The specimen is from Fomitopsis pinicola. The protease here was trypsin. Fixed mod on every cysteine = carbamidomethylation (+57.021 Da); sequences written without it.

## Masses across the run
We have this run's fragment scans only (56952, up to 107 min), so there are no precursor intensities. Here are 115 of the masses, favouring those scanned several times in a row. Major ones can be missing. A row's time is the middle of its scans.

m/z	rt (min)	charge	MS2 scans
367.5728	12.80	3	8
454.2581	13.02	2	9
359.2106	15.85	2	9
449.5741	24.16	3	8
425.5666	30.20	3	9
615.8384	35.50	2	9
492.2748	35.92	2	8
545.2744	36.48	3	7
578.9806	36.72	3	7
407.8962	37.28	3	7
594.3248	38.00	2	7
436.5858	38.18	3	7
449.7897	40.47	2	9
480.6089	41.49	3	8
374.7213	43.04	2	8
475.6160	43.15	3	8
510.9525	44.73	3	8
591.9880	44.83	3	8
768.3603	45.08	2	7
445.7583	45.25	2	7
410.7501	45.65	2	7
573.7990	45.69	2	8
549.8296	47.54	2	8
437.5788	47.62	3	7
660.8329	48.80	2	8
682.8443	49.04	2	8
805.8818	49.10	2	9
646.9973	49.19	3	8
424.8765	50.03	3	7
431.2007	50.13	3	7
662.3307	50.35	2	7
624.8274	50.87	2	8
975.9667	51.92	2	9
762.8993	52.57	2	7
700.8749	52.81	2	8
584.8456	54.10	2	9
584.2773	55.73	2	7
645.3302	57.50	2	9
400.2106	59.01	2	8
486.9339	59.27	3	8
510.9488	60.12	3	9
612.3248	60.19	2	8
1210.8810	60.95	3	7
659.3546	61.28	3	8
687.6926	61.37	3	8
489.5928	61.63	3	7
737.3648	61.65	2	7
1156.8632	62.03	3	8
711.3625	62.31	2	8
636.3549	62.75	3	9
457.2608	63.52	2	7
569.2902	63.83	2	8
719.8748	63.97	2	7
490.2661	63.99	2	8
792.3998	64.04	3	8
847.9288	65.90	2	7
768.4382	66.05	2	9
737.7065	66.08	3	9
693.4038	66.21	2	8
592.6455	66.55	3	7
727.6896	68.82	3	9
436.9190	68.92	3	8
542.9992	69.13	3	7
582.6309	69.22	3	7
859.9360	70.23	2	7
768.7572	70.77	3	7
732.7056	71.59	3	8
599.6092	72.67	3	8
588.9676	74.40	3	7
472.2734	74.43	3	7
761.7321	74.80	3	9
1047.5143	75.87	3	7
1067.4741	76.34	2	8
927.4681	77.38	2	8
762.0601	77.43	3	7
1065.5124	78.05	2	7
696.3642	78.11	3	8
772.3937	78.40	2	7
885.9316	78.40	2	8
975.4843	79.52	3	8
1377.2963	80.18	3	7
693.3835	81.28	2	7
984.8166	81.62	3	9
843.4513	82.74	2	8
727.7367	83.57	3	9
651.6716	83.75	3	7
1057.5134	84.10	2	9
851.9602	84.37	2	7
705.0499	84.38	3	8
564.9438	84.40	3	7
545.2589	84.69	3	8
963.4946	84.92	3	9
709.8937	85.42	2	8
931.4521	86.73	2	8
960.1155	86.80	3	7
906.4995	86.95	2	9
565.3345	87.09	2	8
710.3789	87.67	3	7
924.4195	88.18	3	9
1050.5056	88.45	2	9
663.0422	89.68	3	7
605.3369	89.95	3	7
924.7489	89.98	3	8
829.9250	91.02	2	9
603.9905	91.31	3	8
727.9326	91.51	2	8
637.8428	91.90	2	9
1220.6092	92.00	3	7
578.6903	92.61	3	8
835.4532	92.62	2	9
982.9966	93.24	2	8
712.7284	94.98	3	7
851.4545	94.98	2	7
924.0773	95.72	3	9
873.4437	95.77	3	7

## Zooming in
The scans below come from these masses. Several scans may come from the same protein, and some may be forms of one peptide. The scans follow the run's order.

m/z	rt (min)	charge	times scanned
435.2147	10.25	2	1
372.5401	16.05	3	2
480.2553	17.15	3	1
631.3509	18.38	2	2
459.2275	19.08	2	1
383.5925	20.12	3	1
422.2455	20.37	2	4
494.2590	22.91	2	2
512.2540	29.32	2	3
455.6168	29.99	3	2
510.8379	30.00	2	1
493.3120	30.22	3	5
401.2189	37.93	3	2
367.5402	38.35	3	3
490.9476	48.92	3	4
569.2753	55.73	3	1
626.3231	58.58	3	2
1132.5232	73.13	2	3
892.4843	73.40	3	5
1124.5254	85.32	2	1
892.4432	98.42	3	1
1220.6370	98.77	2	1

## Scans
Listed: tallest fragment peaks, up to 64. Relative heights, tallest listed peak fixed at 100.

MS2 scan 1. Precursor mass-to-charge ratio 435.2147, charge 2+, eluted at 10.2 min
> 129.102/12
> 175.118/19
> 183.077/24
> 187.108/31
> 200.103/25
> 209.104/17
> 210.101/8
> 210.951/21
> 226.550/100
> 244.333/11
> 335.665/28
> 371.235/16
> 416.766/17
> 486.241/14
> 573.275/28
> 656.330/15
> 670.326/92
Rank 1: AQPSSSHR - 0.99
Peak assignments:
> 129.102/12 = n/a
> 175.118/19 = y(1)
> 183.077/24 = b(2)-NH3
> 187.108/31 = n/a
> 200.103/25 = b(2)
> 209.104/17 = n/a
> 210.101/8 = n/a
> 210.951/21 = n/a
> 226.550/100 = n/a
> 244.333/11 = n/a
> 335.665/28 = y(6)^2
> 371.235/16 = n/a
> 416.766/17 = n/a
> 486.241/14 = y(4)
> 573.275/28 = y(5)
> 656.330/15 = n/a
> 670.326/92 = y(6)

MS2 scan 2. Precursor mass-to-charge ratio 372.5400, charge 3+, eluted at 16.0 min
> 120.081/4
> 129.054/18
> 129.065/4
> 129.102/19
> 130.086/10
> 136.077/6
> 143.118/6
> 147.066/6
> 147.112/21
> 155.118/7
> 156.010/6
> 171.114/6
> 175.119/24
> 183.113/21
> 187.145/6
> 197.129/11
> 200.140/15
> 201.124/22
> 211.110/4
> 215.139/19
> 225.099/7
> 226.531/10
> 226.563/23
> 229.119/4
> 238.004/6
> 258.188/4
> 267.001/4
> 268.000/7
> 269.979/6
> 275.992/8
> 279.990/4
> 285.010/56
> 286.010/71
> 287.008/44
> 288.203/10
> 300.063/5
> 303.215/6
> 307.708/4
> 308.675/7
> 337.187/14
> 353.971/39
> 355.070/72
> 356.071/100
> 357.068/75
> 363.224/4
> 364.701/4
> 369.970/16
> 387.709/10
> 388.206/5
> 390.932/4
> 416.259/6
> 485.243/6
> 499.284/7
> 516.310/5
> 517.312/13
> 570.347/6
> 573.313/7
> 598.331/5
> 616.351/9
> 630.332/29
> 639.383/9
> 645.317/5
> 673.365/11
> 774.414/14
Rank 1: VEITGPTDRK - 0.90
Peak assignments:
> 120.081/4 = n/a
> 129.054/18 = n/a
> 129.065/4 = n/a
> 129.102/19 = y(1)-H2O
> 130.086/10 = y(1)-NH3
> 136.077/6 = n/a
> 143.118/6 = n/a
> 147.066/6 = n/a
> 147.112/21 = y(1)
> 155.118/7 = n/a
> 156.010/6 = n/a
> 171.114/6 = n/a
> 175.119/24 = n/a
> 183.113/21 = n/a
> 187.145/6 = n/a
> 197.129/11 = n/a
> 200.140/15 = n/a
> 201.124/22 = a(2)
> 211.110/4 = b(2)-H2O
> 215.139/19 = n/a
> 225.099/7 = n/a
> 226.531/10 = n/a
> 226.563/23 = n/a
> 229.119/4 = b(2)
> 238.004/6 = n/a
> 258.188/4 = n/a
> 267.001/4 = n/a
> 268.000/7 = n/a
> 269.979/6 = n/a
> 275.992/8 = n/a
> 279.990/4 = n/a
> 285.010/56 = n/a
> 286.010/71 = n/a
> 287.008/44 = n/a
> 288.203/10 = n/a
> 300.063/5 = n/a
> 303.215/6 = y(2)
> 307.708/4 = n/a
> 308.675/7 = y(5)^2
> 337.187/14 = y(6)^2
> 353.971/39 = n/a
> 355.070/72 = n/a
> 356.071/100 = n/a
> 357.068/75 = n/a
> 363.224/4 = n/a
> 364.701/4 = n/a
> 369.970/16 = n/a
> 387.709/10 = y(7)^2
> 388.206/5 = n/a
> 390.932/4 = n/a
> 416.259/6 = n/a
> 485.243/6 = n/a
> 499.284/7 = n/a
> 516.310/5 = n/a
> 517.312/13 = n/a
> 570.347/6 = n/a
> 573.313/7 = n/a
> 598.331/5 = y(5)-H2O
> 616.351/9 = y(5)
> 630.332/29 = n/a
> 639.383/9 = n/a
> 645.317/5 = n/a
> 673.365/11 = y(6)
> 774.414/14 = y(7)

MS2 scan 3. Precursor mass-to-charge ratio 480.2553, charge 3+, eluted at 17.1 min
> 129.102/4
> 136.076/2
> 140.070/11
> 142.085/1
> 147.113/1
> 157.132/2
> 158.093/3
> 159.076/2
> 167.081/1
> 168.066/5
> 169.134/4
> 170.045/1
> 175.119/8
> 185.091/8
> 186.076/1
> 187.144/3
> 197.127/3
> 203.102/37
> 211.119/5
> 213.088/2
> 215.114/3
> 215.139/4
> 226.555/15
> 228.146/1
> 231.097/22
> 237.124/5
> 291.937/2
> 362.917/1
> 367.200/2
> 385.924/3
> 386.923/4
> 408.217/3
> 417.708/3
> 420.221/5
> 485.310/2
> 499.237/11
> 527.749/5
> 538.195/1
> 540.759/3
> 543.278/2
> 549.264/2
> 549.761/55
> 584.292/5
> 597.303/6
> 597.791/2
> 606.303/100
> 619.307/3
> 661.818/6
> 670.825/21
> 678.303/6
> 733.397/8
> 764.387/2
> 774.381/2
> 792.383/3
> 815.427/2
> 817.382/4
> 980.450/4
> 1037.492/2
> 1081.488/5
Rank 1: no peptide assigned

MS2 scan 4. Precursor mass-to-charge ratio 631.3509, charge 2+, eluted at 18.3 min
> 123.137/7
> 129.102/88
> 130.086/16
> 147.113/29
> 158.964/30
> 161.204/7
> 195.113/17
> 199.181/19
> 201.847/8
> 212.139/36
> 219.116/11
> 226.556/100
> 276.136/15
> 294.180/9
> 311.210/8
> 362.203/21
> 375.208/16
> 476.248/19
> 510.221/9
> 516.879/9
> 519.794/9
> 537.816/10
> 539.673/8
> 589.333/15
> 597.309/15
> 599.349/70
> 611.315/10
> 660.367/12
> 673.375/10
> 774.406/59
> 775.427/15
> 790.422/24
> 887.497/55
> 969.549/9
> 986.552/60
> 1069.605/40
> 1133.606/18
Rank 1: KM[Oxidation]VINALNSGAK - 0.99
Peak assignments:
> 123.137/7 = n/a
> 129.102/88 = y(1)-H2O
> 130.086/16 = y(1)-NH3
> 147.113/29 = y(1)
> 158.964/30 = n/a
> 161.204/7 = n/a
> 195.113/17 = n/a
> 199.181/19 = n/a
> 201.847/8 = n/a
> 212.139/36 = b(2)-CH4SO
> 219.116/11 = n/a
> 226.556/100 = n/a
> 276.136/15 = b(2)
> 294.180/9 = n/a
> 311.210/8 = b(3)-CH4SO
> 362.203/21 = y(4)
> 375.208/16 = b(3)
> 476.248/19 = y(5)
> 510.221/9 = n/a
> 516.879/9 = n/a
> 519.794/9 = n/a
> 537.816/10 = n/a
> 539.673/8 = n/a
> 589.333/15 = y(6)
> 597.309/15 = n/a
> 599.349/70 = prec-CH4SO^2
> 611.315/10 = n/a
> 660.367/12 = y(7)
> 673.375/10 = b(6)
> 774.406/59 = y(8)
> 775.427/15 = n/a
> 790.422/24 = n/a
> 887.497/55 = y(9)
> 969.549/9 = y(10)-NH3
> 986.552/60 = y(10)
> 1069.605/40 = y(11)-CH4SO
> 1133.606/18 = y(11)

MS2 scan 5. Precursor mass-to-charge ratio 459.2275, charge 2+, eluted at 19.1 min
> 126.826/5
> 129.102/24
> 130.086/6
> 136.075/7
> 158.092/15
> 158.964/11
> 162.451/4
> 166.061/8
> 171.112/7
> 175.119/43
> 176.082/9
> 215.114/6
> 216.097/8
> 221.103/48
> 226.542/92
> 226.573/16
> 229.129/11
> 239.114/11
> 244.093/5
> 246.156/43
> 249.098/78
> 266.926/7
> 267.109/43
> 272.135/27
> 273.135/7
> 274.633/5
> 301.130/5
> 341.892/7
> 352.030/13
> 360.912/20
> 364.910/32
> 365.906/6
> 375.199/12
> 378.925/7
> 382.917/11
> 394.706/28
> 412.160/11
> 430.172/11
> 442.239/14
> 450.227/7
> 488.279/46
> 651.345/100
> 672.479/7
Rank 1: EHYLEAR - 0.99
Peak assignments:
> 126.826/5 = n/a
> 129.102/24 = n/a
> 130.086/6 = n/a
> 136.075/7 = Imm-Y
> 158.092/15 = y(1)-NH3
> 158.964/11 = n/a
> 162.451/4 = n/a
> 166.061/8 = n/a
> 171.112/7 = n/a
> 175.119/43 = y(1)
> 176.082/9 = n/a
> 215.114/6 = n/a
> 216.097/8 = n/a
> 221.103/48 = n/a
> 226.542/92 = n/a
> 226.573/16 = n/a
> 229.129/11 = y(2)-NH3
> 239.114/11 = a(2)
> 244.093/5 = n/a
> 246.156/43 = y(2)
> 249.098/78 = b(2)-H2O
> 266.926/7 = n/a
> 267.109/43 = b(2)
> 272.135/27 = b(4)^2
> 273.135/7 = internal HY-CO
> 274.633/5 = n/a
> 301.130/5 = internal HY
> 341.892/7 = n/a
> 352.030/13 = n/a
> 360.912/20 = n/a
> 364.910/32 = n/a
> 365.906/6 = n/a
> 375.199/12 = y(3)
> 378.925/7 = n/a
> 382.917/11 = n/a
> 394.706/28 = y(6)^2
> 412.160/11 = b(3)-H2O
> 430.172/11 = b(3)
> 442.239/14 = n/a
> 450.227/7 = n/a
> 488.279/46 = y(4)
> 651.345/100 = y(5)
> 672.479/7 = n/a

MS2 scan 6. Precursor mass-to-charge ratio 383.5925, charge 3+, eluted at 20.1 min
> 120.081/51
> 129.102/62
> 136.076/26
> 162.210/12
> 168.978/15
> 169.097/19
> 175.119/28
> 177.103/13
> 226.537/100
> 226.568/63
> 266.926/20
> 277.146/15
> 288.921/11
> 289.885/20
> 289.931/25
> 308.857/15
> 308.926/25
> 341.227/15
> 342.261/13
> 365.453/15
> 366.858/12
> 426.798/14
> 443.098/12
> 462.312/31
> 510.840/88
Rank 1: KPAVLIVRPR - 0.90
Peak assignments:
> 120.081/51 = n/a
> 129.102/62 = n/a
> 136.076/26 = n/a
> 162.210/12 = n/a
> 168.978/15 = n/a
> 169.097/19 = n/a
> 175.119/28 = y(1)
> 177.103/13 = n/a
> 226.537/100 = n/a
> 226.568/63 = n/a
> 266.926/20 = n/a
> 277.146/15 = n/a
> 288.921/11 = n/a
> 289.885/20 = n/a
> 289.931/25 = n/a
> 308.857/15 = n/a
> 308.926/25 = n/a
> 341.227/15 = n/a
> 342.261/13 = n/a
> 365.453/15 = n/a
> 366.858/12 = n/a
> 426.798/14 = y(7)^2
> 443.098/12 = n/a
> 462.312/31 = y(8)^2
> 510.840/88 = y(9)^2

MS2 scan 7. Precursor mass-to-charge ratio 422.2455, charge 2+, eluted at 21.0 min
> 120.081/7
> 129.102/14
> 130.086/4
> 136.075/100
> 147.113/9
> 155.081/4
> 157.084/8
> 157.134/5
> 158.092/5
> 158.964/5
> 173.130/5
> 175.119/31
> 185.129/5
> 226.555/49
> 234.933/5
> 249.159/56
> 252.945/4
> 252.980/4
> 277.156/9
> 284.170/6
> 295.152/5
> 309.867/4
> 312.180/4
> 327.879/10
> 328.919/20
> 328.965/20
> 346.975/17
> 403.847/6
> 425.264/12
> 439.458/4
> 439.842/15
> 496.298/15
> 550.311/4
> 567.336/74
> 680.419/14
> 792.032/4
Rank 1: YLAALHR - 0.99
Peak assignments:
> 120.081/7 = n/a
> 129.102/14 = n/a
> 130.086/4 = n/a
> 136.075/100 = Imm-Y
> 147.113/9 = n/a
> 155.081/4 = n/a
> 157.084/8 = n/a
> 157.134/5 = internal LA-CO
> 158.092/5 = y(1)-NH3
> 158.964/5 = n/a
> 173.130/5 = n/a
> 175.119/31 = y(1)
> 185.129/5 = internal LA
> 226.555/49 = n/a
> 234.933/5 = n/a
> 249.159/56 = a(2)
> 252.945/4 = n/a
> 252.980/4 = n/a
> 277.156/9 = b(2)
> 284.170/6 = y(5)^2
> 295.152/5 = y(2)-NH3
> 309.867/4 = n/a
> 312.180/4 = y(2)
> 327.879/10 = n/a
> 328.919/20 = n/a
> 328.965/20 = n/a
> 346.975/17 = n/a
> 403.847/6 = n/a
> 425.264/12 = y(3)
> 439.458/4 = n/a
> 439.842/15 = n/a
> 496.298/15 = y(4)
> 550.311/4 = y(5)-NH3
> 567.336/74 = y(5)
> 680.419/14 = y(6)
> 792.032/4 = n/a

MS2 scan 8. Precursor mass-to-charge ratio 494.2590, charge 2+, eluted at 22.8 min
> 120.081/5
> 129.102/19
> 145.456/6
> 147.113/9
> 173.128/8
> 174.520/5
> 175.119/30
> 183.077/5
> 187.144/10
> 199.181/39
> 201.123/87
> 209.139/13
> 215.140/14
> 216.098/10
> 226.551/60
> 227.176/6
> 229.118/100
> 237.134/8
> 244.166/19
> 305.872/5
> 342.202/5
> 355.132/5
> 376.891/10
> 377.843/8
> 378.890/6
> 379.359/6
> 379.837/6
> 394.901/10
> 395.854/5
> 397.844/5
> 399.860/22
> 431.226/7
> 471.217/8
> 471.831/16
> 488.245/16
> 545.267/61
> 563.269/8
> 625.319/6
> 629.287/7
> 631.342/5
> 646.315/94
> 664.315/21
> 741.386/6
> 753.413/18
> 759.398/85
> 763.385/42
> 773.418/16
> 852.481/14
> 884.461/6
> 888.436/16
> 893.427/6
Against scan 2, this peptide measures about 128.09 Da lighter. Recurring here: that scan's b(2). Shifted by that mass: scan 2's y(2) to 175.119 (y(1) here), y(5) to 488.245 (y(4) here), y(6) to 545.267 (y(5) here), y(7) to 646.315 (y(6) here).
Rank 1: VEITGPTDR - 0.99
Peak assignments:
> 120.081/5 = n/a
> 129.102/19 = n/a
> 145.456/6 = n/a
> 147.113/9 = n/a
> 173.128/8 = n/a
> 174.520/5 = n/a
> 175.119/30 = y(1)
> 183.077/5 = n/a
> 187.144/10 = internal IT-CO
> 199.181/39 = n/a
> 201.123/87 = a(2)
> 209.139/13 = n/a
> 215.140/14 = internal IT
> 216.098/10 = n/a
> 226.551/60 = n/a
> 227.176/6 = n/a
> 229.118/100 = b(2)
> 237.134/8 = n/a
> 244.166/19 = n/a
> 305.872/5 = n/a
> 342.202/5 = b(3)
> 355.132/5 = n/a
> 376.891/10 = n/a
> 377.843/8 = n/a
> 378.890/6 = n/a
> 379.359/6 = n/a
> 379.837/6 = n/a
> 394.901/10 = n/a
> 395.854/5 = n/a
> 397.844/5 = n/a
> 399.860/22 = n/a
> 431.226/7 = n/a
> 471.217/8 = y(4)-NH3
> 471.831/16 = n/a
> 488.245/16 = y(4)
> 545.267/61 = y(5)
> 563.269/8 = n/a
> 625.319/6 = n/a
> 629.287/7 = y(6)-NH3
> 631.342/5 = n/a
> 646.315/94 = y(6)
> 664.315/21 = n/a
> 741.386/6 = y(7)-H2O
> 753.413/18 = n/a
> 759.398/85 = y(7)
> 763.385/42 = n/a
> 773.418/16 = n/a
> 852.481/14 = n/a
> 884.461/6 = n/a
> 888.436/16 = y(8)
> 893.427/6 = n/a

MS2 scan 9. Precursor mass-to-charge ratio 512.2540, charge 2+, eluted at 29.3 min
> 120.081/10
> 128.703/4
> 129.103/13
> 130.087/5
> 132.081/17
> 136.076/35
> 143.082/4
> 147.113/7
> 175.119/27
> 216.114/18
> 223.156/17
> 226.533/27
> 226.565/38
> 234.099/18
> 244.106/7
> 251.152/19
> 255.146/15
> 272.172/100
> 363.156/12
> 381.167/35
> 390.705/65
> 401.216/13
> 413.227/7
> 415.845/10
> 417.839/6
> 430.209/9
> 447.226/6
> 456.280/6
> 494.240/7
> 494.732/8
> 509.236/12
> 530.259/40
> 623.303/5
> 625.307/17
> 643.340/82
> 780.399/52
Rank 1: GWHLEEPR - 0.99
Peak assignments:
> 120.081/10 = n/a
> 128.703/4 = n/a
> 129.103/13 = n/a
> 130.087/5 = n/a
> 132.081/17 = n/a
> 136.076/35 = n/a
> 143.082/4 = n/a
> 147.113/7 = n/a
> 175.119/27 = y(1)
> 216.114/18 = a(2)
> 223.156/17 = internal HL-CO
> 226.533/27 = n/a
> 226.565/38 = n/a
> 234.099/18 = n/a
> 244.106/7 = b(2)
> 251.152/19 = internal HL
> 255.146/15 = y(2)-NH3
> 272.172/100 = y(2)
> 363.156/12 = b(3)-H2O
> 381.167/35 = b(3)
> 390.705/65 = y(6)^2
> 401.216/13 = y(3)
> 413.227/7 = n/a
> 415.845/10 = n/a
> 417.839/6 = n/a
> 430.209/9 = n/a
> 447.226/6 = n/a
> 456.280/6 = n/a
> 494.240/7 = n/a
> 494.732/8 = n/a
> 509.236/12 = internal HLEE
> 530.259/40 = y(4)
> 623.303/5 = n/a
> 625.307/17 = n/a
> 643.340/82 = y(5)
> 780.399/52 = y(6)

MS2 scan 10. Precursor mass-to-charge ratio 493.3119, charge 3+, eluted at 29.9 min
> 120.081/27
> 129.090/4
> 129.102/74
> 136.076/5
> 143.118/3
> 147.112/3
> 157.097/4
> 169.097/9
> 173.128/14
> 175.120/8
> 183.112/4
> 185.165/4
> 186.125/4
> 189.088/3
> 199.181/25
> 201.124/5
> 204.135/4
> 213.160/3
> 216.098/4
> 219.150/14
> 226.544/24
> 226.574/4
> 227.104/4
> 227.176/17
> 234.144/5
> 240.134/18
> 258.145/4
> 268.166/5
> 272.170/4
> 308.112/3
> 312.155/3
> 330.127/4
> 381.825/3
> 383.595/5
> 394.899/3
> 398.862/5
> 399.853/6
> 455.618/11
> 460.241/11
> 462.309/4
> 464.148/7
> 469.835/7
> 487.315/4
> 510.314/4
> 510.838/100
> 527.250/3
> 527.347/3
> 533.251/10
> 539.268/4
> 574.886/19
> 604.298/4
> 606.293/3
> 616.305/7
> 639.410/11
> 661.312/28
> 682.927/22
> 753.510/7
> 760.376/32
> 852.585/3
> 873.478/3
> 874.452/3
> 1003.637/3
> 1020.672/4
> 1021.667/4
Relative to scan 6, this peptide measures about 329.16 Da heavier. Shared peaks include that scan's y(1), y(8)^2 and y(9)^2.
Rank 1: LSEKPAVLIVRPR - 0.99
Peak assignments:
> 120.081/27 = n/a
> 129.090/4 = n/a
> 129.102/74 = n/a
> 136.076/5 = n/a
> 143.118/3 = n/a
> 147.112/3 = n/a
> 157.097/4 = n/a
> 169.097/9 = n/a
> 173.128/14 = a(2)
> 175.120/8 = y(1)
> 183.112/4 = b(2)-H2O
> 185.165/4 = n/a
> 186.125/4 = n/a
> 189.088/3 = n/a
> 199.181/25 = n/a
> 201.124/5 = b(2)
> 204.135/4 = n/a
> 213.160/3 = n/a
> 216.098/4 = n/a
> 219.150/14 = n/a
> 226.544/24 = n/a
> 226.574/4 = n/a
> 227.104/4 = n/a
> 227.176/17 = n/a
> 234.144/5 = n/a
> 240.134/18 = n/a
> 258.145/4 = n/a
> 268.166/5 = internal PAV
> 272.170/4 = y(2)
> 308.112/3 = n/a
> 312.155/3 = b(3)-H2O
> 330.127/4 = n/a
> 381.825/3 = n/a
> 383.595/5 = y(10)^3
> 394.899/3 = n/a
> 398.862/5 = n/a
> 399.853/6 = n/a
> 455.618/11 = y(12)^3
> 460.241/11 = n/a
> 462.309/4 = y(8)^2
> 464.148/7 = n/a
> 469.835/7 = n/a
> 487.315/4 = prec-H2O^3
> 510.314/4 = y(4)-NH3
> 510.838/100 = y(9)^2
> 527.250/3 = n/a
> 527.347/3 = y(4)
> 533.251/10 = n/a
> 539.268/4 = n/a
> 574.886/19 = y(10)^2
> 604.298/4 = n/a
> 606.293/3 = n/a
> 616.305/7 = n/a
> 639.410/11 = y(11)^2
> 661.312/28 = n/a
> 682.927/22 = y(12)^2
> 753.510/7 = y(6)
> 760.376/32 = n/a
> 852.585/3 = y(7)
> 873.478/3 = n/a
> 874.452/3 = n/a
> 1003.637/3 = y(9)-NH3
> 1020.672/4 = y(9)
> 1021.667/4 = y(9)+i

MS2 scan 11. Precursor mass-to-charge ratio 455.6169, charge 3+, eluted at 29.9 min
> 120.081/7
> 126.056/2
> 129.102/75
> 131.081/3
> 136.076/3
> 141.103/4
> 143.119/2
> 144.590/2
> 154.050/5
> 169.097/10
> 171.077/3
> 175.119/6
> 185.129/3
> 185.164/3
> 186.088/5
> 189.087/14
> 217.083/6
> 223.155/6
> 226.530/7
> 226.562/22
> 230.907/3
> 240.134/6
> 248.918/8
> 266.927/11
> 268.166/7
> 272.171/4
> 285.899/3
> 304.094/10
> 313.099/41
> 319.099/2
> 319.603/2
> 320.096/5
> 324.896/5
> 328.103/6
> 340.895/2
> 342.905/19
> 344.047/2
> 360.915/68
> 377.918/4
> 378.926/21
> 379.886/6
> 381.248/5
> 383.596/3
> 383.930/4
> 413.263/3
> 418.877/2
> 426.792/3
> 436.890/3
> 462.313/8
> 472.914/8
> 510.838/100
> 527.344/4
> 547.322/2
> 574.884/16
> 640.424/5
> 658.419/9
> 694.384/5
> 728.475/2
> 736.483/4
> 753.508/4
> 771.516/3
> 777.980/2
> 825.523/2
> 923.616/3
Against scan 10, the neutral mass is about 113.09 Da lighter. The peaks in common include that scan's y(1), y(2), y(4), y(6), y(8)^2, y(9)^2 and y(10)^2.
Rank 1: SEKPAVLIVRPR - 0.99
Peak assignments:
> 120.081/7 = n/a
> 126.056/2 = n/a
> 129.102/75 = n/a
> 131.081/3 = n/a
> 136.076/3 = n/a
> 141.103/4 = n/a
> 143.119/2 = n/a
> 144.590/2 = n/a
> 154.050/5 = n/a
> 169.097/10 = n/a
> 171.077/3 = n/a
> 175.119/6 = y(1)
> 185.129/3 = n/a
> 185.164/3 = n/a
> 186.088/5 = n/a
> 189.087/14 = a(2)
> 217.083/6 = b(2)
> 223.155/6 = n/a
> 226.530/7 = n/a
> 226.562/22 = n/a
> 230.907/3 = n/a
> 240.134/6 = n/a
> 248.918/8 = n/a
> 266.927/11 = n/a
> 268.166/7 = internal PAV
> 272.171/4 = y(2)
> 285.899/3 = n/a
> 304.094/10 = n/a
> 313.099/41 = n/a
> 319.099/2 = n/a
> 319.603/2 = n/a
> 320.096/5 = n/a
> 324.896/5 = n/a
> 328.103/6 = n/a
> 340.895/2 = y(9)^3
> 342.905/19 = n/a
> 344.047/2 = n/a
> 360.915/68 = n/a
> 377.918/4 = n/a
> 378.926/21 = n/a
> 379.886/6 = n/a
> 381.248/5 = internal PAVL
> 383.596/3 = n/a
> 383.930/4 = n/a
> 413.263/3 = n/a
> 418.877/2 = n/a
> 426.792/3 = y(7)^2
> 436.890/3 = n/a
> 462.313/8 = y(8)^2
> 472.914/8 = n/a
> 510.838/100 = y(9)^2
> 527.344/4 = y(4)
> 547.322/2 = n/a
> 574.884/16 = y(10)^2
> 640.424/5 = y(5)
> 658.419/9 = n/a
> 694.384/5 = n/a
> 728.475/2 = n/a
> 736.483/4 = y(6)-NH3
> 753.508/4 = y(6)
> 771.516/3 = n/a
> 777.980/2 = n/a
> 825.523/2 = n/a
> 923.616/3 = y(8)

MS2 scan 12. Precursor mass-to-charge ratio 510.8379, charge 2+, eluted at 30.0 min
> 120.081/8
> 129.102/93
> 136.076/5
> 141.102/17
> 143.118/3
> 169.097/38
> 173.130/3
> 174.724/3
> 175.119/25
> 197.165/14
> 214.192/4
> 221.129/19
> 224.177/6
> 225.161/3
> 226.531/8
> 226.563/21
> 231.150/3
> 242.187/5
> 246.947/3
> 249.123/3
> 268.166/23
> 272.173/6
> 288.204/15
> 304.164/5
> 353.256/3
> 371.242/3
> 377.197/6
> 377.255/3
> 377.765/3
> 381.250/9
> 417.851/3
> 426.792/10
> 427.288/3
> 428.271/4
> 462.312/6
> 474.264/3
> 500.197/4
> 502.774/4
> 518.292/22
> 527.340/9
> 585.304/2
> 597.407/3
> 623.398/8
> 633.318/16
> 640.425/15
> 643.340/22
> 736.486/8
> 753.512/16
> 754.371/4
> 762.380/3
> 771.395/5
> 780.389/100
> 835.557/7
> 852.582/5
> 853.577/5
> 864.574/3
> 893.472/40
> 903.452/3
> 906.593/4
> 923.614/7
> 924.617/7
Compared with scan 6, the neutral mass is about 128.09 Da lighter. Recurring here: that scan's y(1), y(7)^2 and y(8)^2.
Rank 1: PAVLIVRPR - 0.99
Peak assignments:
> 120.081/8 = n/a
> 129.102/93 = n/a
> 136.076/5 = n/a
> 141.102/17 = a(2)
> 143.118/3 = n/a
> 169.097/38 = b(2)
> 173.130/3 = n/a
> 174.724/3 = n/a
> 175.119/25 = y(1)
> 197.165/14 = n/a
> 214.192/4 = n/a
> 221.129/19 = n/a
> 224.177/6 = n/a
> 225.161/3 = n/a
> 226.531/8 = n/a
> 226.563/21 = n/a
> 231.150/3 = n/a
> 242.187/5 = n/a
> 246.947/3 = n/a
> 249.123/3 = n/a
> 268.166/23 = b(3)
> 272.173/6 = y(2)
> 288.204/15 = n/a
> 304.164/5 = n/a
> 353.256/3 = a(4)
> 371.242/3 = n/a
> 377.197/6 = n/a
> 377.255/3 = y(6)^2
> 377.765/3 = n/a
> 381.250/9 = b(4)
> 417.851/3 = n/a
> 426.792/10 = y(7)^2
> 427.288/3 = n/a
> 428.271/4 = y(3)
> 462.312/6 = y(8)^2
> 474.264/3 = n/a
> 500.197/4 = n/a
> 502.774/4 = n/a
> 518.292/22 = n/a
> 527.340/9 = y(4)
> 585.304/2 = n/a
> 597.407/3 = n/a
> 623.398/8 = y(5)-NH3
> 633.318/16 = n/a
> 640.425/15 = y(5)
> 643.340/22 = n/a
> 736.486/8 = y(6)-NH3
> 753.512/16 = y(6)
> 754.371/4 = n/a
> 762.380/3 = n/a
> 771.395/5 = n/a
> 780.389/100 = n/a
> 835.557/7 = y(7)-NH3
> 852.582/5 = y(7)
> 853.577/5 = n/a
> 864.574/3 = n/a
> 893.472/40 = n/a
> 903.452/3 = n/a
> 906.593/4 = y(8)-NH3
> 923.614/7 = y(8)
> 924.617/7 = y(8)+i

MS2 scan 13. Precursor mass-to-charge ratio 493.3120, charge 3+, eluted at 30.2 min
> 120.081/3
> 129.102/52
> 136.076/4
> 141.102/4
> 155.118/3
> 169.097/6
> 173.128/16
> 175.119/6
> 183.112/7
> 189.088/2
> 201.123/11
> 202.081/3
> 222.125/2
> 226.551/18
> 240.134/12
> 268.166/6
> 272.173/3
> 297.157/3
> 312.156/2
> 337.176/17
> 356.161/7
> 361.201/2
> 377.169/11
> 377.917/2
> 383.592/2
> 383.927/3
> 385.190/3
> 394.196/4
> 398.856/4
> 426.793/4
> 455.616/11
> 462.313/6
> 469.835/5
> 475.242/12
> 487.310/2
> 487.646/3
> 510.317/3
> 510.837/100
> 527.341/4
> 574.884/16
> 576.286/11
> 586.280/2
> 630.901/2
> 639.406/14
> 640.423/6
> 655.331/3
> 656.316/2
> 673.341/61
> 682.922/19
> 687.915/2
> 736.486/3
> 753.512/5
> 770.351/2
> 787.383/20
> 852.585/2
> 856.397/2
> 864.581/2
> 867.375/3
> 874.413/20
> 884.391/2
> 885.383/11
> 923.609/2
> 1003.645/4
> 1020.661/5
The same precursor as scan 10 and at about the same time. The peaks in common include that scan's y(8)^2, y(9), y(9)^2, y(10)^2, y(10)^3, y(11)^2, y(12)^2 and y(12)^3.
Rank 1: LSEKPAVLIVRPR - 0.99
Peak assignments:
> 120.081/3 = n/a
> 129.102/52 = n/a
> 136.076/4 = n/a
> 141.102/4 = internal PA-CO
> 155.118/3 = n/a
> 169.097/6 = internal PA
> 173.128/16 = a(2)
> 175.119/6 = y(1)
> 183.112/7 = b(2)-H2O
> 189.088/2 = n/a
> 201.123/11 = b(2)
> 202.081/3 = n/a
> 222.125/2 = n/a
> 226.551/18 = n/a
> 240.134/12 = n/a
> 268.166/6 = internal PAV
> 272.173/3 = y(2)
> 297.157/3 = n/a
> 312.156/2 = b(3)-H2O
> 337.176/17 = n/a
> 356.161/7 = n/a
> 361.201/2 = n/a
> 377.169/11 = n/a
> 377.917/2 = n/a
> 383.592/2 = y(10)^3
> 383.927/3 = n/a
> 385.190/3 = n/a
> 394.196/4 = n/a
> 398.856/4 = n/a
> 426.793/4 = y(7)^2
> 455.616/11 = y(12)^3
> 462.313/6 = y(8)^2
> 469.835/5 = n/a
> 475.242/12 = n/a
> 487.310/2 = prec-H2O^3
> 487.646/3 = prec-H2O^3+i
> 510.317/3 = y(4)-NH3
> 510.837/100 = y(9)^2
> 527.341/4 = y(4)
> 574.884/16 = y(10)^2
> 576.286/11 = n/a
> 586.280/2 = n/a
> 630.901/2 = y(11)-NH3^2
> 639.406/14 = y(11)^2
> 640.423/6 = y(5)
> 655.331/3 = n/a
> 656.316/2 = n/a
> 673.341/61 = n/a
> 682.922/19 = y(12)^2
> 687.915/2 = n/a
> 736.486/3 = y(6)-NH3
> 753.512/5 = y(6)
> 770.351/2 = n/a
> 787.383/20 = n/a
> 852.585/2 = y(7)
> 856.397/2 = n/a
> 864.581/2 = n/a
> 867.375/3 = n/a
> 874.413/20 = n/a
> 884.391/2 = n/a
> 885.383/11 = n/a
> 923.609/2 = y(8)
> 1003.645/4 = y(9)-NH3
> 1020.661/5 = y(9)
Further peaks fit a co-eluting peptide: LSNPTGGWR [z=2] - y(2) = 361.201 | y(4) = 475.242 | y(5) = 576.286 | y(6) = 673.341 | y(7) = 787.383 | y(8) = 874.413

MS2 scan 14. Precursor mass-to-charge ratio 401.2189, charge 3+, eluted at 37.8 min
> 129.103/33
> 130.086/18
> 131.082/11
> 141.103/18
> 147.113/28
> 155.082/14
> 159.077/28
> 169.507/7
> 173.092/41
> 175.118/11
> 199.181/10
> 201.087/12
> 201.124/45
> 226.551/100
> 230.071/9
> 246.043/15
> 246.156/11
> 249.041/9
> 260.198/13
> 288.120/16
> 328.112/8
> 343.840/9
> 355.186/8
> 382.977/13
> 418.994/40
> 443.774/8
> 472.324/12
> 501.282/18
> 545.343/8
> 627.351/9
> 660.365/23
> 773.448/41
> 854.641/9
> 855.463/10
Rank 1: AEDILDRELK - 0.99
Peak assignments:
> 129.103/33 = y(1)-H2O
> 130.086/18 = y(1)-NH3
> 131.082/11 = n/a
> 141.103/18 = n/a
> 147.113/28 = y(1)
> 155.082/14 = n/a
> 159.077/28 = n/a
> 169.507/7 = n/a
> 173.092/41 = a(2)
> 175.118/11 = n/a
> 199.181/10 = n/a
> 201.087/12 = b(2)
> 201.124/45 = n/a
> 226.551/100 = n/a
> 230.071/9 = n/a
> 246.043/15 = n/a
> 246.156/11 = n/a
> 249.041/9 = n/a
> 260.198/13 = y(2)
> 288.120/16 = a(3)
> 328.112/8 = n/a
> 343.840/9 = n/a
> 355.186/8 = n/a
> 382.977/13 = n/a
> 418.994/40 = n/a
> 443.774/8 = y(7)^2
> 472.324/12 = n/a
> 501.282/18 = y(8)^2
> 545.343/8 = y(4)
> 627.351/9 = n/a
> 660.365/23 = y(5)
> 773.448/41 = y(6)
> 854.641/9 = n/a
> 855.463/10 = n/a

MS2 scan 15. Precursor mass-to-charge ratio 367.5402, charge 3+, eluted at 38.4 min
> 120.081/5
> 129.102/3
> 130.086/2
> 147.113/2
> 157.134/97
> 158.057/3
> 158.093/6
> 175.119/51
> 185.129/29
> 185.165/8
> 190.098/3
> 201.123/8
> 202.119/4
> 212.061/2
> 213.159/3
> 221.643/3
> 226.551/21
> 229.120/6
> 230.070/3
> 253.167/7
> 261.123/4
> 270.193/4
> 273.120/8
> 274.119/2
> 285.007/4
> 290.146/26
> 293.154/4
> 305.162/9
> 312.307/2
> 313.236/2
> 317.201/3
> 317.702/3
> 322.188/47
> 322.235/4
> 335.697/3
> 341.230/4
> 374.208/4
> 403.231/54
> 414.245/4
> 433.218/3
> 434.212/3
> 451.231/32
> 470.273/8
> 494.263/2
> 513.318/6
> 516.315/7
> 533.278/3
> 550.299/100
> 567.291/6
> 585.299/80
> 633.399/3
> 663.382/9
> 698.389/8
Rank 1: IRAEDILDR - 0.99
Peak assignments:
> 120.081/5 = n/a
> 129.102/3 = n/a
> 130.086/2 = n/a
> 147.113/2 = n/a
> 157.134/97 = n/a
> 158.057/3 = n/a
> 158.093/6 = y(1)-NH3
> 175.119/51 = y(1)
> 185.129/29 = n/a
> 185.165/8 = n/a
> 190.098/3 = n/a
> 201.123/8 = n/a
> 202.119/4 = y(3)^2
> 212.061/2 = n/a
> 213.159/3 = n/a
> 221.643/3 = n/a
> 226.551/21 = n/a
> 229.120/6 = n/a
> 230.070/3 = n/a
> 253.167/7 = b(2)-NH3
> 261.123/4 = n/a
> 270.193/4 = b(2)
> 273.120/8 = y(2)-NH3
> 274.119/2 = n/a
> 285.007/4 = n/a
> 290.146/26 = y(2)
> 293.154/4 = b(5)^2
> 305.162/9 = n/a
> 312.307/2 = n/a
> 313.236/2 = a(3)
> 317.201/3 = n/a
> 317.702/3 = n/a
> 322.188/47 = n/a
> 322.235/4 = n/a
> 335.697/3 = n/a
> 341.230/4 = b(3)
> 374.208/4 = n/a
> 403.231/54 = y(3)
> 414.245/4 = n/a
> 433.218/3 = n/a
> 434.212/3 = n/a
> 451.231/32 = n/a
> 470.273/8 = b(4)
> 494.263/2 = y(8)^2
> 513.318/6 = n/a
> 516.315/7 = y(4)
> 533.278/3 = n/a
> 550.299/100 = n/a
> 567.291/6 = b(5)-H2O
> 585.299/80 = b(5)
> 633.399/3 = n/a
> 663.382/9 = n/a
> 698.389/8 = b(6)

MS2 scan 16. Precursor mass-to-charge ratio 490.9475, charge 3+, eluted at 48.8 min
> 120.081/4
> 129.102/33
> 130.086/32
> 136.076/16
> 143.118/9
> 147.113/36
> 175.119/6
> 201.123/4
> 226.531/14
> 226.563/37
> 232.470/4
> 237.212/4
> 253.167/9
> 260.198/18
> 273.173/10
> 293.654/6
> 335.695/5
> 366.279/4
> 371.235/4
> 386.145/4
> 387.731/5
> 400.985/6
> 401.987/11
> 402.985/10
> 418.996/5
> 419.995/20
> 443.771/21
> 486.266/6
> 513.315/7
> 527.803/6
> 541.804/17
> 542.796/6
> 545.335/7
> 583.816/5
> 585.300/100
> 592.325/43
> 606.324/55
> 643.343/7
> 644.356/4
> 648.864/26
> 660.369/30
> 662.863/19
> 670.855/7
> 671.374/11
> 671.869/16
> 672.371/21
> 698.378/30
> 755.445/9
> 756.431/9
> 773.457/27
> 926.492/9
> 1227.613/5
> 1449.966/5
Against scan 14, the neutral mass is about 269.19 Da heavier. Recurring here: that scan's y(1), y(2), y(4), y(5), y(6) and y(7)^2.
Rank 1: IRAEDILDRELK - 0.99
Peak assignments:
> 120.081/4 = n/a
> 129.102/33 = y(1)-H2O
> 130.086/32 = y(1)-NH3
> 136.076/16 = n/a
> 143.118/9 = n/a
> 147.113/36 = y(1)
> 175.119/6 = n/a
> 201.123/4 = n/a
> 226.531/14 = n/a
> 226.563/37 = n/a
> 232.470/4 = n/a
> 237.212/4 = n/a
> 253.167/9 = b(2)-NH3
> 260.198/18 = y(2)
> 273.173/10 = y(4)^2
> 293.654/6 = n/a
> 335.695/5 = n/a
> 366.279/4 = n/a
> 371.235/4 = y(3)-H2O
> 386.145/4 = n/a
> 387.731/5 = n/a
> 400.985/6 = n/a
> 401.987/11 = n/a
> 402.985/10 = n/a
> 418.996/5 = n/a
> 419.995/20 = n/a
> 443.771/21 = y(7)^2
> 486.266/6 = n/a
> 513.315/7 = n/a
> 527.803/6 = n/a
> 541.804/17 = b(9)^2
> 542.796/6 = n/a
> 545.335/7 = y(4)
> 583.816/5 = n/a
> 585.300/100 = b(5)
> 592.325/43 = y(10)-H2O^2
> 606.324/55 = b(10)^2
> 643.343/7 = y(5)-NH3
> 644.356/4 = n/a
> 648.864/26 = n/a
> 660.369/30 = y(5)
> 662.863/19 = b(11)^2
> 670.855/7 = y(11)-NH3^2
> 671.374/11 = n/a
> 671.869/16 = n/a
> 672.371/21 = n/a
> 698.378/30 = b(6)
> 755.445/9 = y(6)-H2O
> 756.431/9 = y(6)-NH3
> 773.457/27 = y(6)
> 926.492/9 = b(8)
> 1227.613/5 = n/a
> 1449.966/5 = n/a

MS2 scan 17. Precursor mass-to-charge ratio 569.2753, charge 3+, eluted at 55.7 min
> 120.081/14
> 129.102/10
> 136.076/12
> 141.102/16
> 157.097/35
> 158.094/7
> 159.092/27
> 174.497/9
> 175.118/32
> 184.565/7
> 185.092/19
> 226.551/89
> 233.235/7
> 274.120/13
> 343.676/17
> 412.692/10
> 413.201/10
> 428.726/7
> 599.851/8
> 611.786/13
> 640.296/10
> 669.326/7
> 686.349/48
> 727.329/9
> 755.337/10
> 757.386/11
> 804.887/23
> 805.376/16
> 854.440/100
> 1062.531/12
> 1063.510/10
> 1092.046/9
Rank 1: PSWLCAHPAPGLEDR - 0.99
Peak assignments:
> 120.081/14 = n/a
> 129.102/10 = n/a
> 136.076/12 = n/a
> 141.102/16 = n/a
> 157.097/35 = a(2)
> 158.094/7 = y(1)-NH3
> 159.092/27 = Imm-W
> 174.497/9 = n/a
> 175.118/32 = y(1)
> 184.565/7 = n/a
> 185.092/19 = b(2)
> 226.551/89 = n/a
> 233.235/7 = n/a
> 274.120/13 = internal SW
> 343.676/17 = y(6)^2
> 412.692/10 = n/a
> 413.201/10 = n/a
> 428.726/7 = n/a
> 599.851/8 = n/a
> 611.786/13 = y(11)^2
> 640.296/10 = n/a
> 669.326/7 = y(6)-NH3
> 686.349/48 = y(6)
> 727.329/9 = n/a
> 755.337/10 = n/a
> 757.386/11 = y(7)
> 804.887/23 = y(14)^2
> 805.376/16 = n/a
> 854.440/100 = y(8)
> 1062.531/12 = y(10)
> 1063.510/10 = n/a
> 1092.046/9 = n/a

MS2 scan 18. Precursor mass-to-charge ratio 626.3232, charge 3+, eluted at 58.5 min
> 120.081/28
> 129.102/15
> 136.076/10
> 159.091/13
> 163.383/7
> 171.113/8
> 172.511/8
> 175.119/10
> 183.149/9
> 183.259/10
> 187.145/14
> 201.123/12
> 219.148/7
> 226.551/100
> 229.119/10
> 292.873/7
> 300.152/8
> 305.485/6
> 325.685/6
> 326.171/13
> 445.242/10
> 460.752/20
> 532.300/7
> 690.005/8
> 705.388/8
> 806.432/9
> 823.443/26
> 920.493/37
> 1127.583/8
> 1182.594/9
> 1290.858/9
Rank 1: LDAGQPLDFPPETAHIR - 0.90
Peak assignments:
> 120.081/28 = Imm-F
> 129.102/15 = n/a
> 136.076/10 = n/a
> 159.091/13 = n/a
> 163.383/7 = n/a
> 171.113/8 = n/a
> 172.511/8 = n/a
> 175.119/10 = y(1)
> 183.149/9 = n/a
> 183.259/10 = n/a
> 187.145/14 = n/a
> 201.123/12 = a(2)
> 219.148/7 = n/a
> 226.551/100 = n/a
> 229.119/10 = b(2)
> 292.873/7 = n/a
> 300.152/8 = b(3)
> 305.485/6 = n/a
> 325.685/6 = n/a
> 326.171/13 = internal PLD
> 445.242/10 = n/a
> 460.752/20 = y(8)^2
> 532.300/7 = n/a
> 690.005/8 = n/a
> 705.388/8 = n/a
> 806.432/9 = n/a
> 823.443/26 = y(7)
> 920.493/37 = y(8)
> 1127.583/8 = n/a
> 1182.594/9 = y(10)
> 1290.858/9 = n/a

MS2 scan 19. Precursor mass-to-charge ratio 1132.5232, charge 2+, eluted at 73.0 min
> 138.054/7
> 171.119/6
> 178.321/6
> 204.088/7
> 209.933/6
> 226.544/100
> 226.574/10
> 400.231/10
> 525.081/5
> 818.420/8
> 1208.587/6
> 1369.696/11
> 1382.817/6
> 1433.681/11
Rank 1: GTEAGTEANPQGFWGM[Oxidation]LTPQR - 0.60 or something unlisted - 0.40
Peak assignments:
> 138.054/7 = n/a
> 171.119/6 = n/a
> 178.321/6 = n/a
> 204.088/7 = n/a
> 209.933/6 = n/a
> 226.544/100 = n/a
> 226.574/10 = n/a
> 400.231/10 = y(3)
> 525.081/5 = n/a
> 818.420/8 = y(7)
> 1208.587/6 = y(10)
> 1369.696/11 = y(12)-CH4SO
> 1382.817/6 = n/a
> 1433.681/11 = y(12)

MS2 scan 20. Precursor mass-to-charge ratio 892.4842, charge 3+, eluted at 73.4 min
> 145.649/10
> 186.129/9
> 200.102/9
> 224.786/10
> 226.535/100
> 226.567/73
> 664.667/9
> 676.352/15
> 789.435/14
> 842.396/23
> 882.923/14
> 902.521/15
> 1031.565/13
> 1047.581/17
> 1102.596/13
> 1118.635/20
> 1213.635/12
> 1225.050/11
Rank 1: VAGVQIHTQLAQQAQAEILTEDALK - 0.90
Peak assignments:
> 145.649/10 = n/a
> 186.129/9 = n/a
> 200.102/9 = n/a
> 224.786/10 = n/a
> 226.535/100 = n/a
> 226.567/73 = n/a
> 664.667/9 = n/a
> 676.352/15 = y(6)
> 789.435/14 = y(7)
> 842.396/23 = n/a
> 882.923/14 = n/a
> 902.521/15 = y(8)
> 1031.565/13 = y(9)
> 1047.581/17 = b(10)
> 1102.596/13 = y(10)
> 1118.635/20 = b(11)
> 1213.635/12 = y(11)-NH3
> 1225.050/11 = n/a

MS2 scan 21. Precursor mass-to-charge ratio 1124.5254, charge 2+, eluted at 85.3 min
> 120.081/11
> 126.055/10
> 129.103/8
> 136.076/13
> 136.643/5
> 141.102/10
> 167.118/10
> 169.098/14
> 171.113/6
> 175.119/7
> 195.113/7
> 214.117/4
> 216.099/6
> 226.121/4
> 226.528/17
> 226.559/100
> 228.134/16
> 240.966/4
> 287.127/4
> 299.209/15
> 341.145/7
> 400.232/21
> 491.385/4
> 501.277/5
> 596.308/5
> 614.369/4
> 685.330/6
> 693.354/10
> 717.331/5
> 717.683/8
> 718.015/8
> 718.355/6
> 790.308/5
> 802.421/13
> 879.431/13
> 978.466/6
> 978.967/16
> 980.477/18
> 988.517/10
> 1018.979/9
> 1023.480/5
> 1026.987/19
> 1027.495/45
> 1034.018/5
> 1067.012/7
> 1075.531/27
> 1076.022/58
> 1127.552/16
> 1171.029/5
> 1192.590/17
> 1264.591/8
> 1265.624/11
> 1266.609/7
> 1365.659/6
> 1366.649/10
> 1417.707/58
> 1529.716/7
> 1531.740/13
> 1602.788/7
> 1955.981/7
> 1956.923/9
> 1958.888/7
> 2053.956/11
Rank 1: GTEAGTEANPQGFWGMLTPQR - 0.99
Peak assignments:
> 120.081/11 = Imm-F
> 126.055/10 = n/a
> 129.103/8 = n/a
> 136.076/13 = n/a
> 136.643/5 = n/a
> 141.102/10 = n/a
> 167.118/10 = n/a
> 169.098/14 = n/a
> 171.113/6 = n/a
> 175.119/7 = y(1)
> 195.113/7 = n/a
> 214.117/4 = n/a
> 216.099/6 = n/a
> 226.121/4 = n/a
> 226.528/17 = n/a
> 226.559/100 = n/a
> 228.134/16 = n/a
> 240.966/4 = n/a
> 287.127/4 = n/a
> 299.209/15 = n/a
> 341.145/7 = b(4)-H2O
> 400.232/21 = y(3)
> 491.385/4 = n/a
> 501.277/5 = y(4)
> 596.308/5 = n/a
> 614.369/4 = y(5)
> 685.330/6 = n/a
> 693.354/10 = n/a
> 717.331/5 = n/a
> 717.683/8 = n/a
> 718.015/8 = n/a
> 718.355/6 = n/a
> 790.308/5 = n/a
> 802.421/13 = y(7)
> 879.431/13 = n/a
> 978.466/6 = n/a
> 978.967/16 = n/a
> 980.477/18 = n/a
> 988.517/10 = y(8)
> 1018.979/9 = n/a
> 1023.480/5 = n/a
> 1026.987/19 = n/a
> 1027.495/45 = n/a
> 1034.018/5 = n/a
> 1067.012/7 = n/a
> 1075.531/27 = n/a
> 1076.022/58 = n/a
> 1127.552/16 = n/a
> 1171.029/5 = n/a
> 1192.590/17 = y(10)
> 1264.591/8 = n/a
> 1265.624/11 = n/a
> 1266.609/7 = n/a
> 1365.659/6 = n/a
> 1366.649/10 = n/a
> 1417.707/58 = y(12)
> 1529.716/7 = n/a
> 1531.740/13 = y(13)
> 1602.788/7 = y(14)
> 1955.981/7 = n/a
> 1956.923/9 = n/a
> 1958.888/7 = n/a
> 2053.956/11 = n/a

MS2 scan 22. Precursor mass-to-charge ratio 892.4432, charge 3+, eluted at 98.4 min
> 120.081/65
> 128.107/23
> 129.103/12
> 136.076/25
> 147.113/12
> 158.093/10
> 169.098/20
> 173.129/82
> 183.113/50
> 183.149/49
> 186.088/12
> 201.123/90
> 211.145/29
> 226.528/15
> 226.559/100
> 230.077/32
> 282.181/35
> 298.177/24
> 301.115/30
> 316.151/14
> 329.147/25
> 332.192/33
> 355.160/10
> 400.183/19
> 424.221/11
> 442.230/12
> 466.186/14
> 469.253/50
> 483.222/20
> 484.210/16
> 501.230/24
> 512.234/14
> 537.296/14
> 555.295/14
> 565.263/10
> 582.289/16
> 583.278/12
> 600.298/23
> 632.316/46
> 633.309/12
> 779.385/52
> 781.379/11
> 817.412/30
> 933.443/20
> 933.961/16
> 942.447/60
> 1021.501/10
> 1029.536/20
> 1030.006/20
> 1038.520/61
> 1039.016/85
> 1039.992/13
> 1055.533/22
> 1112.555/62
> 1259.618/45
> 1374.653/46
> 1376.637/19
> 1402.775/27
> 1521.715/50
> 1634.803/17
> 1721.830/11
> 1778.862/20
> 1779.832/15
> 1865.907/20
Rank 1: VTVDNAPLSGSLFDFGLYFYHNAK - 0.99
Peak assignments:
> 120.081/65 = Imm-F
> 128.107/23 = n/a
> 129.103/12 = y(1)-H2O
> 136.076/25 = Imm-Y
> 147.113/12 = y(1)
> 158.093/10 = internal NA-CO
> 169.098/20 = internal AP
> 173.129/82 = a(2)
> 183.113/50 = b(2)-H2O
> 183.149/49 = internal PL-CO
> 186.088/12 = internal NA
> 201.123/90 = b(2)
> 211.145/29 = internal PL
> 226.528/15 = n/a
> 226.559/100 = n/a
> 230.077/32 = internal DN
> 282.181/35 = b(3)-H2O
> 298.177/24 = internal PLS
> 301.115/30 = internal DNA
> 316.151/14 = internal TVD
> 329.147/25 = internal VDN
> 332.192/33 = y(3)
> 355.160/10 = n/a
> 400.183/19 = internal VDNA
> 424.221/11 = internal LYF
> 442.230/12 = internal PLSGS
> 466.186/14 = n/a
> 469.253/50 = y(4)
> 483.222/20 = n/a
> 484.210/16 = n/a
> 501.230/24 = n/a
> 512.234/14 = b(5)-NH3
> 537.296/14 = n/a
> 555.295/14 = n/a
> 565.263/10 = n/a
> 582.289/16 = b(6)-H2O
> 583.278/12 = b(6)-NH3
> 600.298/23 = b(6)
> 632.316/46 = y(5)
> 633.309/12 = n/a
> 779.385/52 = y(6)
> 781.379/11 = n/a
> 817.412/30 = n/a
> 933.443/20 = y(16)^2
> 933.961/16 = n/a
> 942.447/60 = y(7)
> 1021.501/10 = n/a
> 1029.536/20 = n/a
> 1030.006/20 = y(18)-NH3^2
> 1038.520/61 = y(18)^2
> 1039.016/85 = y(18)^2+i
> 1039.992/13 = n/a
> 1055.533/22 = y(8)
> 1112.555/62 = y(9)
> 1259.618/45 = y(10)
> 1374.653/46 = y(11)
> 1376.637/19 = n/a
> 1402.775/27 = n/a
> 1521.715/50 = y(12)
> 1634.803/17 = y(13)
> 1721.830/11 = y(14)
> 1778.862/20 = y(15)
> 1779.832/15 = n/a
> 1865.907/20 = y(16)

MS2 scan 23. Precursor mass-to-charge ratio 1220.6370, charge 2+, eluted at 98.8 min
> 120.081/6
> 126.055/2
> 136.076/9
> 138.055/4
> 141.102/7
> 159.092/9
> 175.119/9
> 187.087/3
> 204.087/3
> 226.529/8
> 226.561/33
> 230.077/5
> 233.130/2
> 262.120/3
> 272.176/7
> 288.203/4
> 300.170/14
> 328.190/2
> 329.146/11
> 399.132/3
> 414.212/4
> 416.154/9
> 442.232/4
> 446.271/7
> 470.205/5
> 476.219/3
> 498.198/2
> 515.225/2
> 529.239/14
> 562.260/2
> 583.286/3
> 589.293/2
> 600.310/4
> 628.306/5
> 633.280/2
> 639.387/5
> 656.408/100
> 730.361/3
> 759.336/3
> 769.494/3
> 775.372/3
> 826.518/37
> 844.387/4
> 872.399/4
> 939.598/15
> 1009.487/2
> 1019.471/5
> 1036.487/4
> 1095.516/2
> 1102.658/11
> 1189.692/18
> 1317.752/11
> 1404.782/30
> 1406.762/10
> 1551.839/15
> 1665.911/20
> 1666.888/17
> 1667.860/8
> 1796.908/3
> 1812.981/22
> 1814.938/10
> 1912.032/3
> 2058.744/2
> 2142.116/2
Rank 1: LWNDVFNFSQSYIGIPLGTIR - 0.99
Peak assignments:
> 120.081/6 = Imm-F
> 126.055/2 = n/a
> 136.076/9 = Imm-Y
> 138.055/4 = n/a
> 141.102/7 = n/a
> 159.092/9 = Imm-W
> 175.119/9 = y(1)
> 187.087/3 = n/a
> 204.087/3 = n/a
> 226.529/8 = n/a
> 226.561/33 = n/a
> 230.077/5 = internal ND
> 233.130/2 = n/a
> 262.120/3 = internal FN
> 272.176/7 = a(2)
> 288.203/4 = y(2)
> 300.170/14 = b(2)
> 328.190/2 = n/a
> 329.146/11 = internal NDV
> 399.132/3 = n/a
> 414.212/4 = b(3)
> 416.154/9 = internal WND
> 442.232/4 = n/a
> 446.271/7 = y(4)
> 470.205/5 = n/a
> 476.219/3 = n/a
> 498.198/2 = n/a
> 515.225/2 = internal WNDV
> 529.239/14 = b(4)
> 562.260/2 = n/a
> 583.286/3 = n/a
> 589.293/2 = n/a
> 600.310/4 = a(5)
> 628.306/5 = b(5)
> 633.280/2 = n/a
> 639.387/5 = y(6)-NH3
> 656.408/100 = y(6)
> 730.361/3 = n/a
> 759.336/3 = n/a
> 769.494/3 = y(7)
> 775.372/3 = b(6)
> 826.518/37 = y(8)
> 844.387/4 = n/a
> 872.399/4 = b(7)-NH3
> 939.598/15 = y(9)
> 1009.487/2 = n/a
> 1019.471/5 = n/a
> 1036.487/4 = b(8)
> 1095.516/2 = n/a
> 1102.658/11 = y(10)
> 1189.692/18 = y(11)
> 1317.752/11 = y(12)
> 1404.782/30 = y(13)
> 1406.762/10 = n/a
> 1551.839/15 = y(14)
> 1665.911/20 = n/a
> 1666.888/17 = n/a
> 1667.860/8 = n/a
> 1796.908/3 = n/a
> 1812.981/22 = n/a
> 1814.938/10 = n/a
> 1912.032/3 = y(17)
> 2058.744/2 = n/a
> 2142.116/2 = n/a

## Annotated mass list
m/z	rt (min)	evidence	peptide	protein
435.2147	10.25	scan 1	AQPSSSHR	Uncharacterized protein (S8DQ39)
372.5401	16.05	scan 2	VEITGPTDRK	malate synthase (S8FTN2)
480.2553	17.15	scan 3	no label	-
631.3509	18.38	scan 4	KM[Oxidation]VINALNSGAK	malate synthase (S8FTN2)
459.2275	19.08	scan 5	EHYLEAR	malate synthase (S8FTN2)
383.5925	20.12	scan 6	KPAVLIVRPR	malate synthase (S8FTN2)
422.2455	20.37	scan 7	YLAALHR	malate synthase (S8FTN2)
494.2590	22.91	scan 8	VEITGPTDR	malate synthase (S8FTN2)
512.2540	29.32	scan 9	GWHLEEPR	malate synthase (S8FTN2)
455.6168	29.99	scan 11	SEKPAVLIVRPR	malate synthase (S8FTN2)
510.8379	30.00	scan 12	PAVLIVRPR	malate synthase (S8FTN2)
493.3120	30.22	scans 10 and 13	LSEKPAVLIVRPR	malate synthase (S8FTN2)
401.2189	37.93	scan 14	AEDILDRELK	Uncharacterized protein (S8DQ39)
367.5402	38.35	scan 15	IRAEDILDR	Uncharacterized protein (S8DQ39)
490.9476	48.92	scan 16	IRAEDILDRELK	Uncharacterized protein (S8DQ39)
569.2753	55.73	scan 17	PSWLCAHPAPGLEDR	malate synthase (S8FTN2)
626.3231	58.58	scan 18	LDAGQPLDFPPETAHIR	malate synthase (S8FTN2)
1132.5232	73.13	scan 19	GTEAGTEANPQGFWGM[Oxidation]LTPQR (uncertain)	Uncharacterized protein (S8DQ39), if the peptide is right
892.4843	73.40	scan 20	VAGVQIHTQLAQQAQAEILTEDALK	malate synthase (S8FTN2)
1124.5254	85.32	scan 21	GTEAGTEANPQGFWGMLTPQR	Uncharacterized protein (S8DQ39)
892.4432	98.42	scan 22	VTVDNAPLSGSLFDFGLYFYHNAK	malate synthase (S8FTN2)
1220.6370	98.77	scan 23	LWNDVFNFSQSYIGIPLGTIR	malate synthase (S8FTN2)

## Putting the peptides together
- Scans 1, 14, 15, 16 and 21: 5 peptides of Uncharacterized protein (FOMPIDRAFT_1026069, S8DQ39, Fomitopsis schrenkii). These scans cover residues 2-9, 59-79 and 159-170 of its 353 residues. Scan 19 may belong here too.
- Scans 2, 4, 5, 6, 7, 8, 9, 10, 11, 12, 13, 17, 18, 20, 22 and 23: 15 peptides of malate synthase (FOMPIDRAFT_1021806, S8FTN2, Fomitopsis schrenkii). These scans cover residues 2-33, 53-69, 72-86, 88-108, 151-195 and 212-239 of its 539 residues.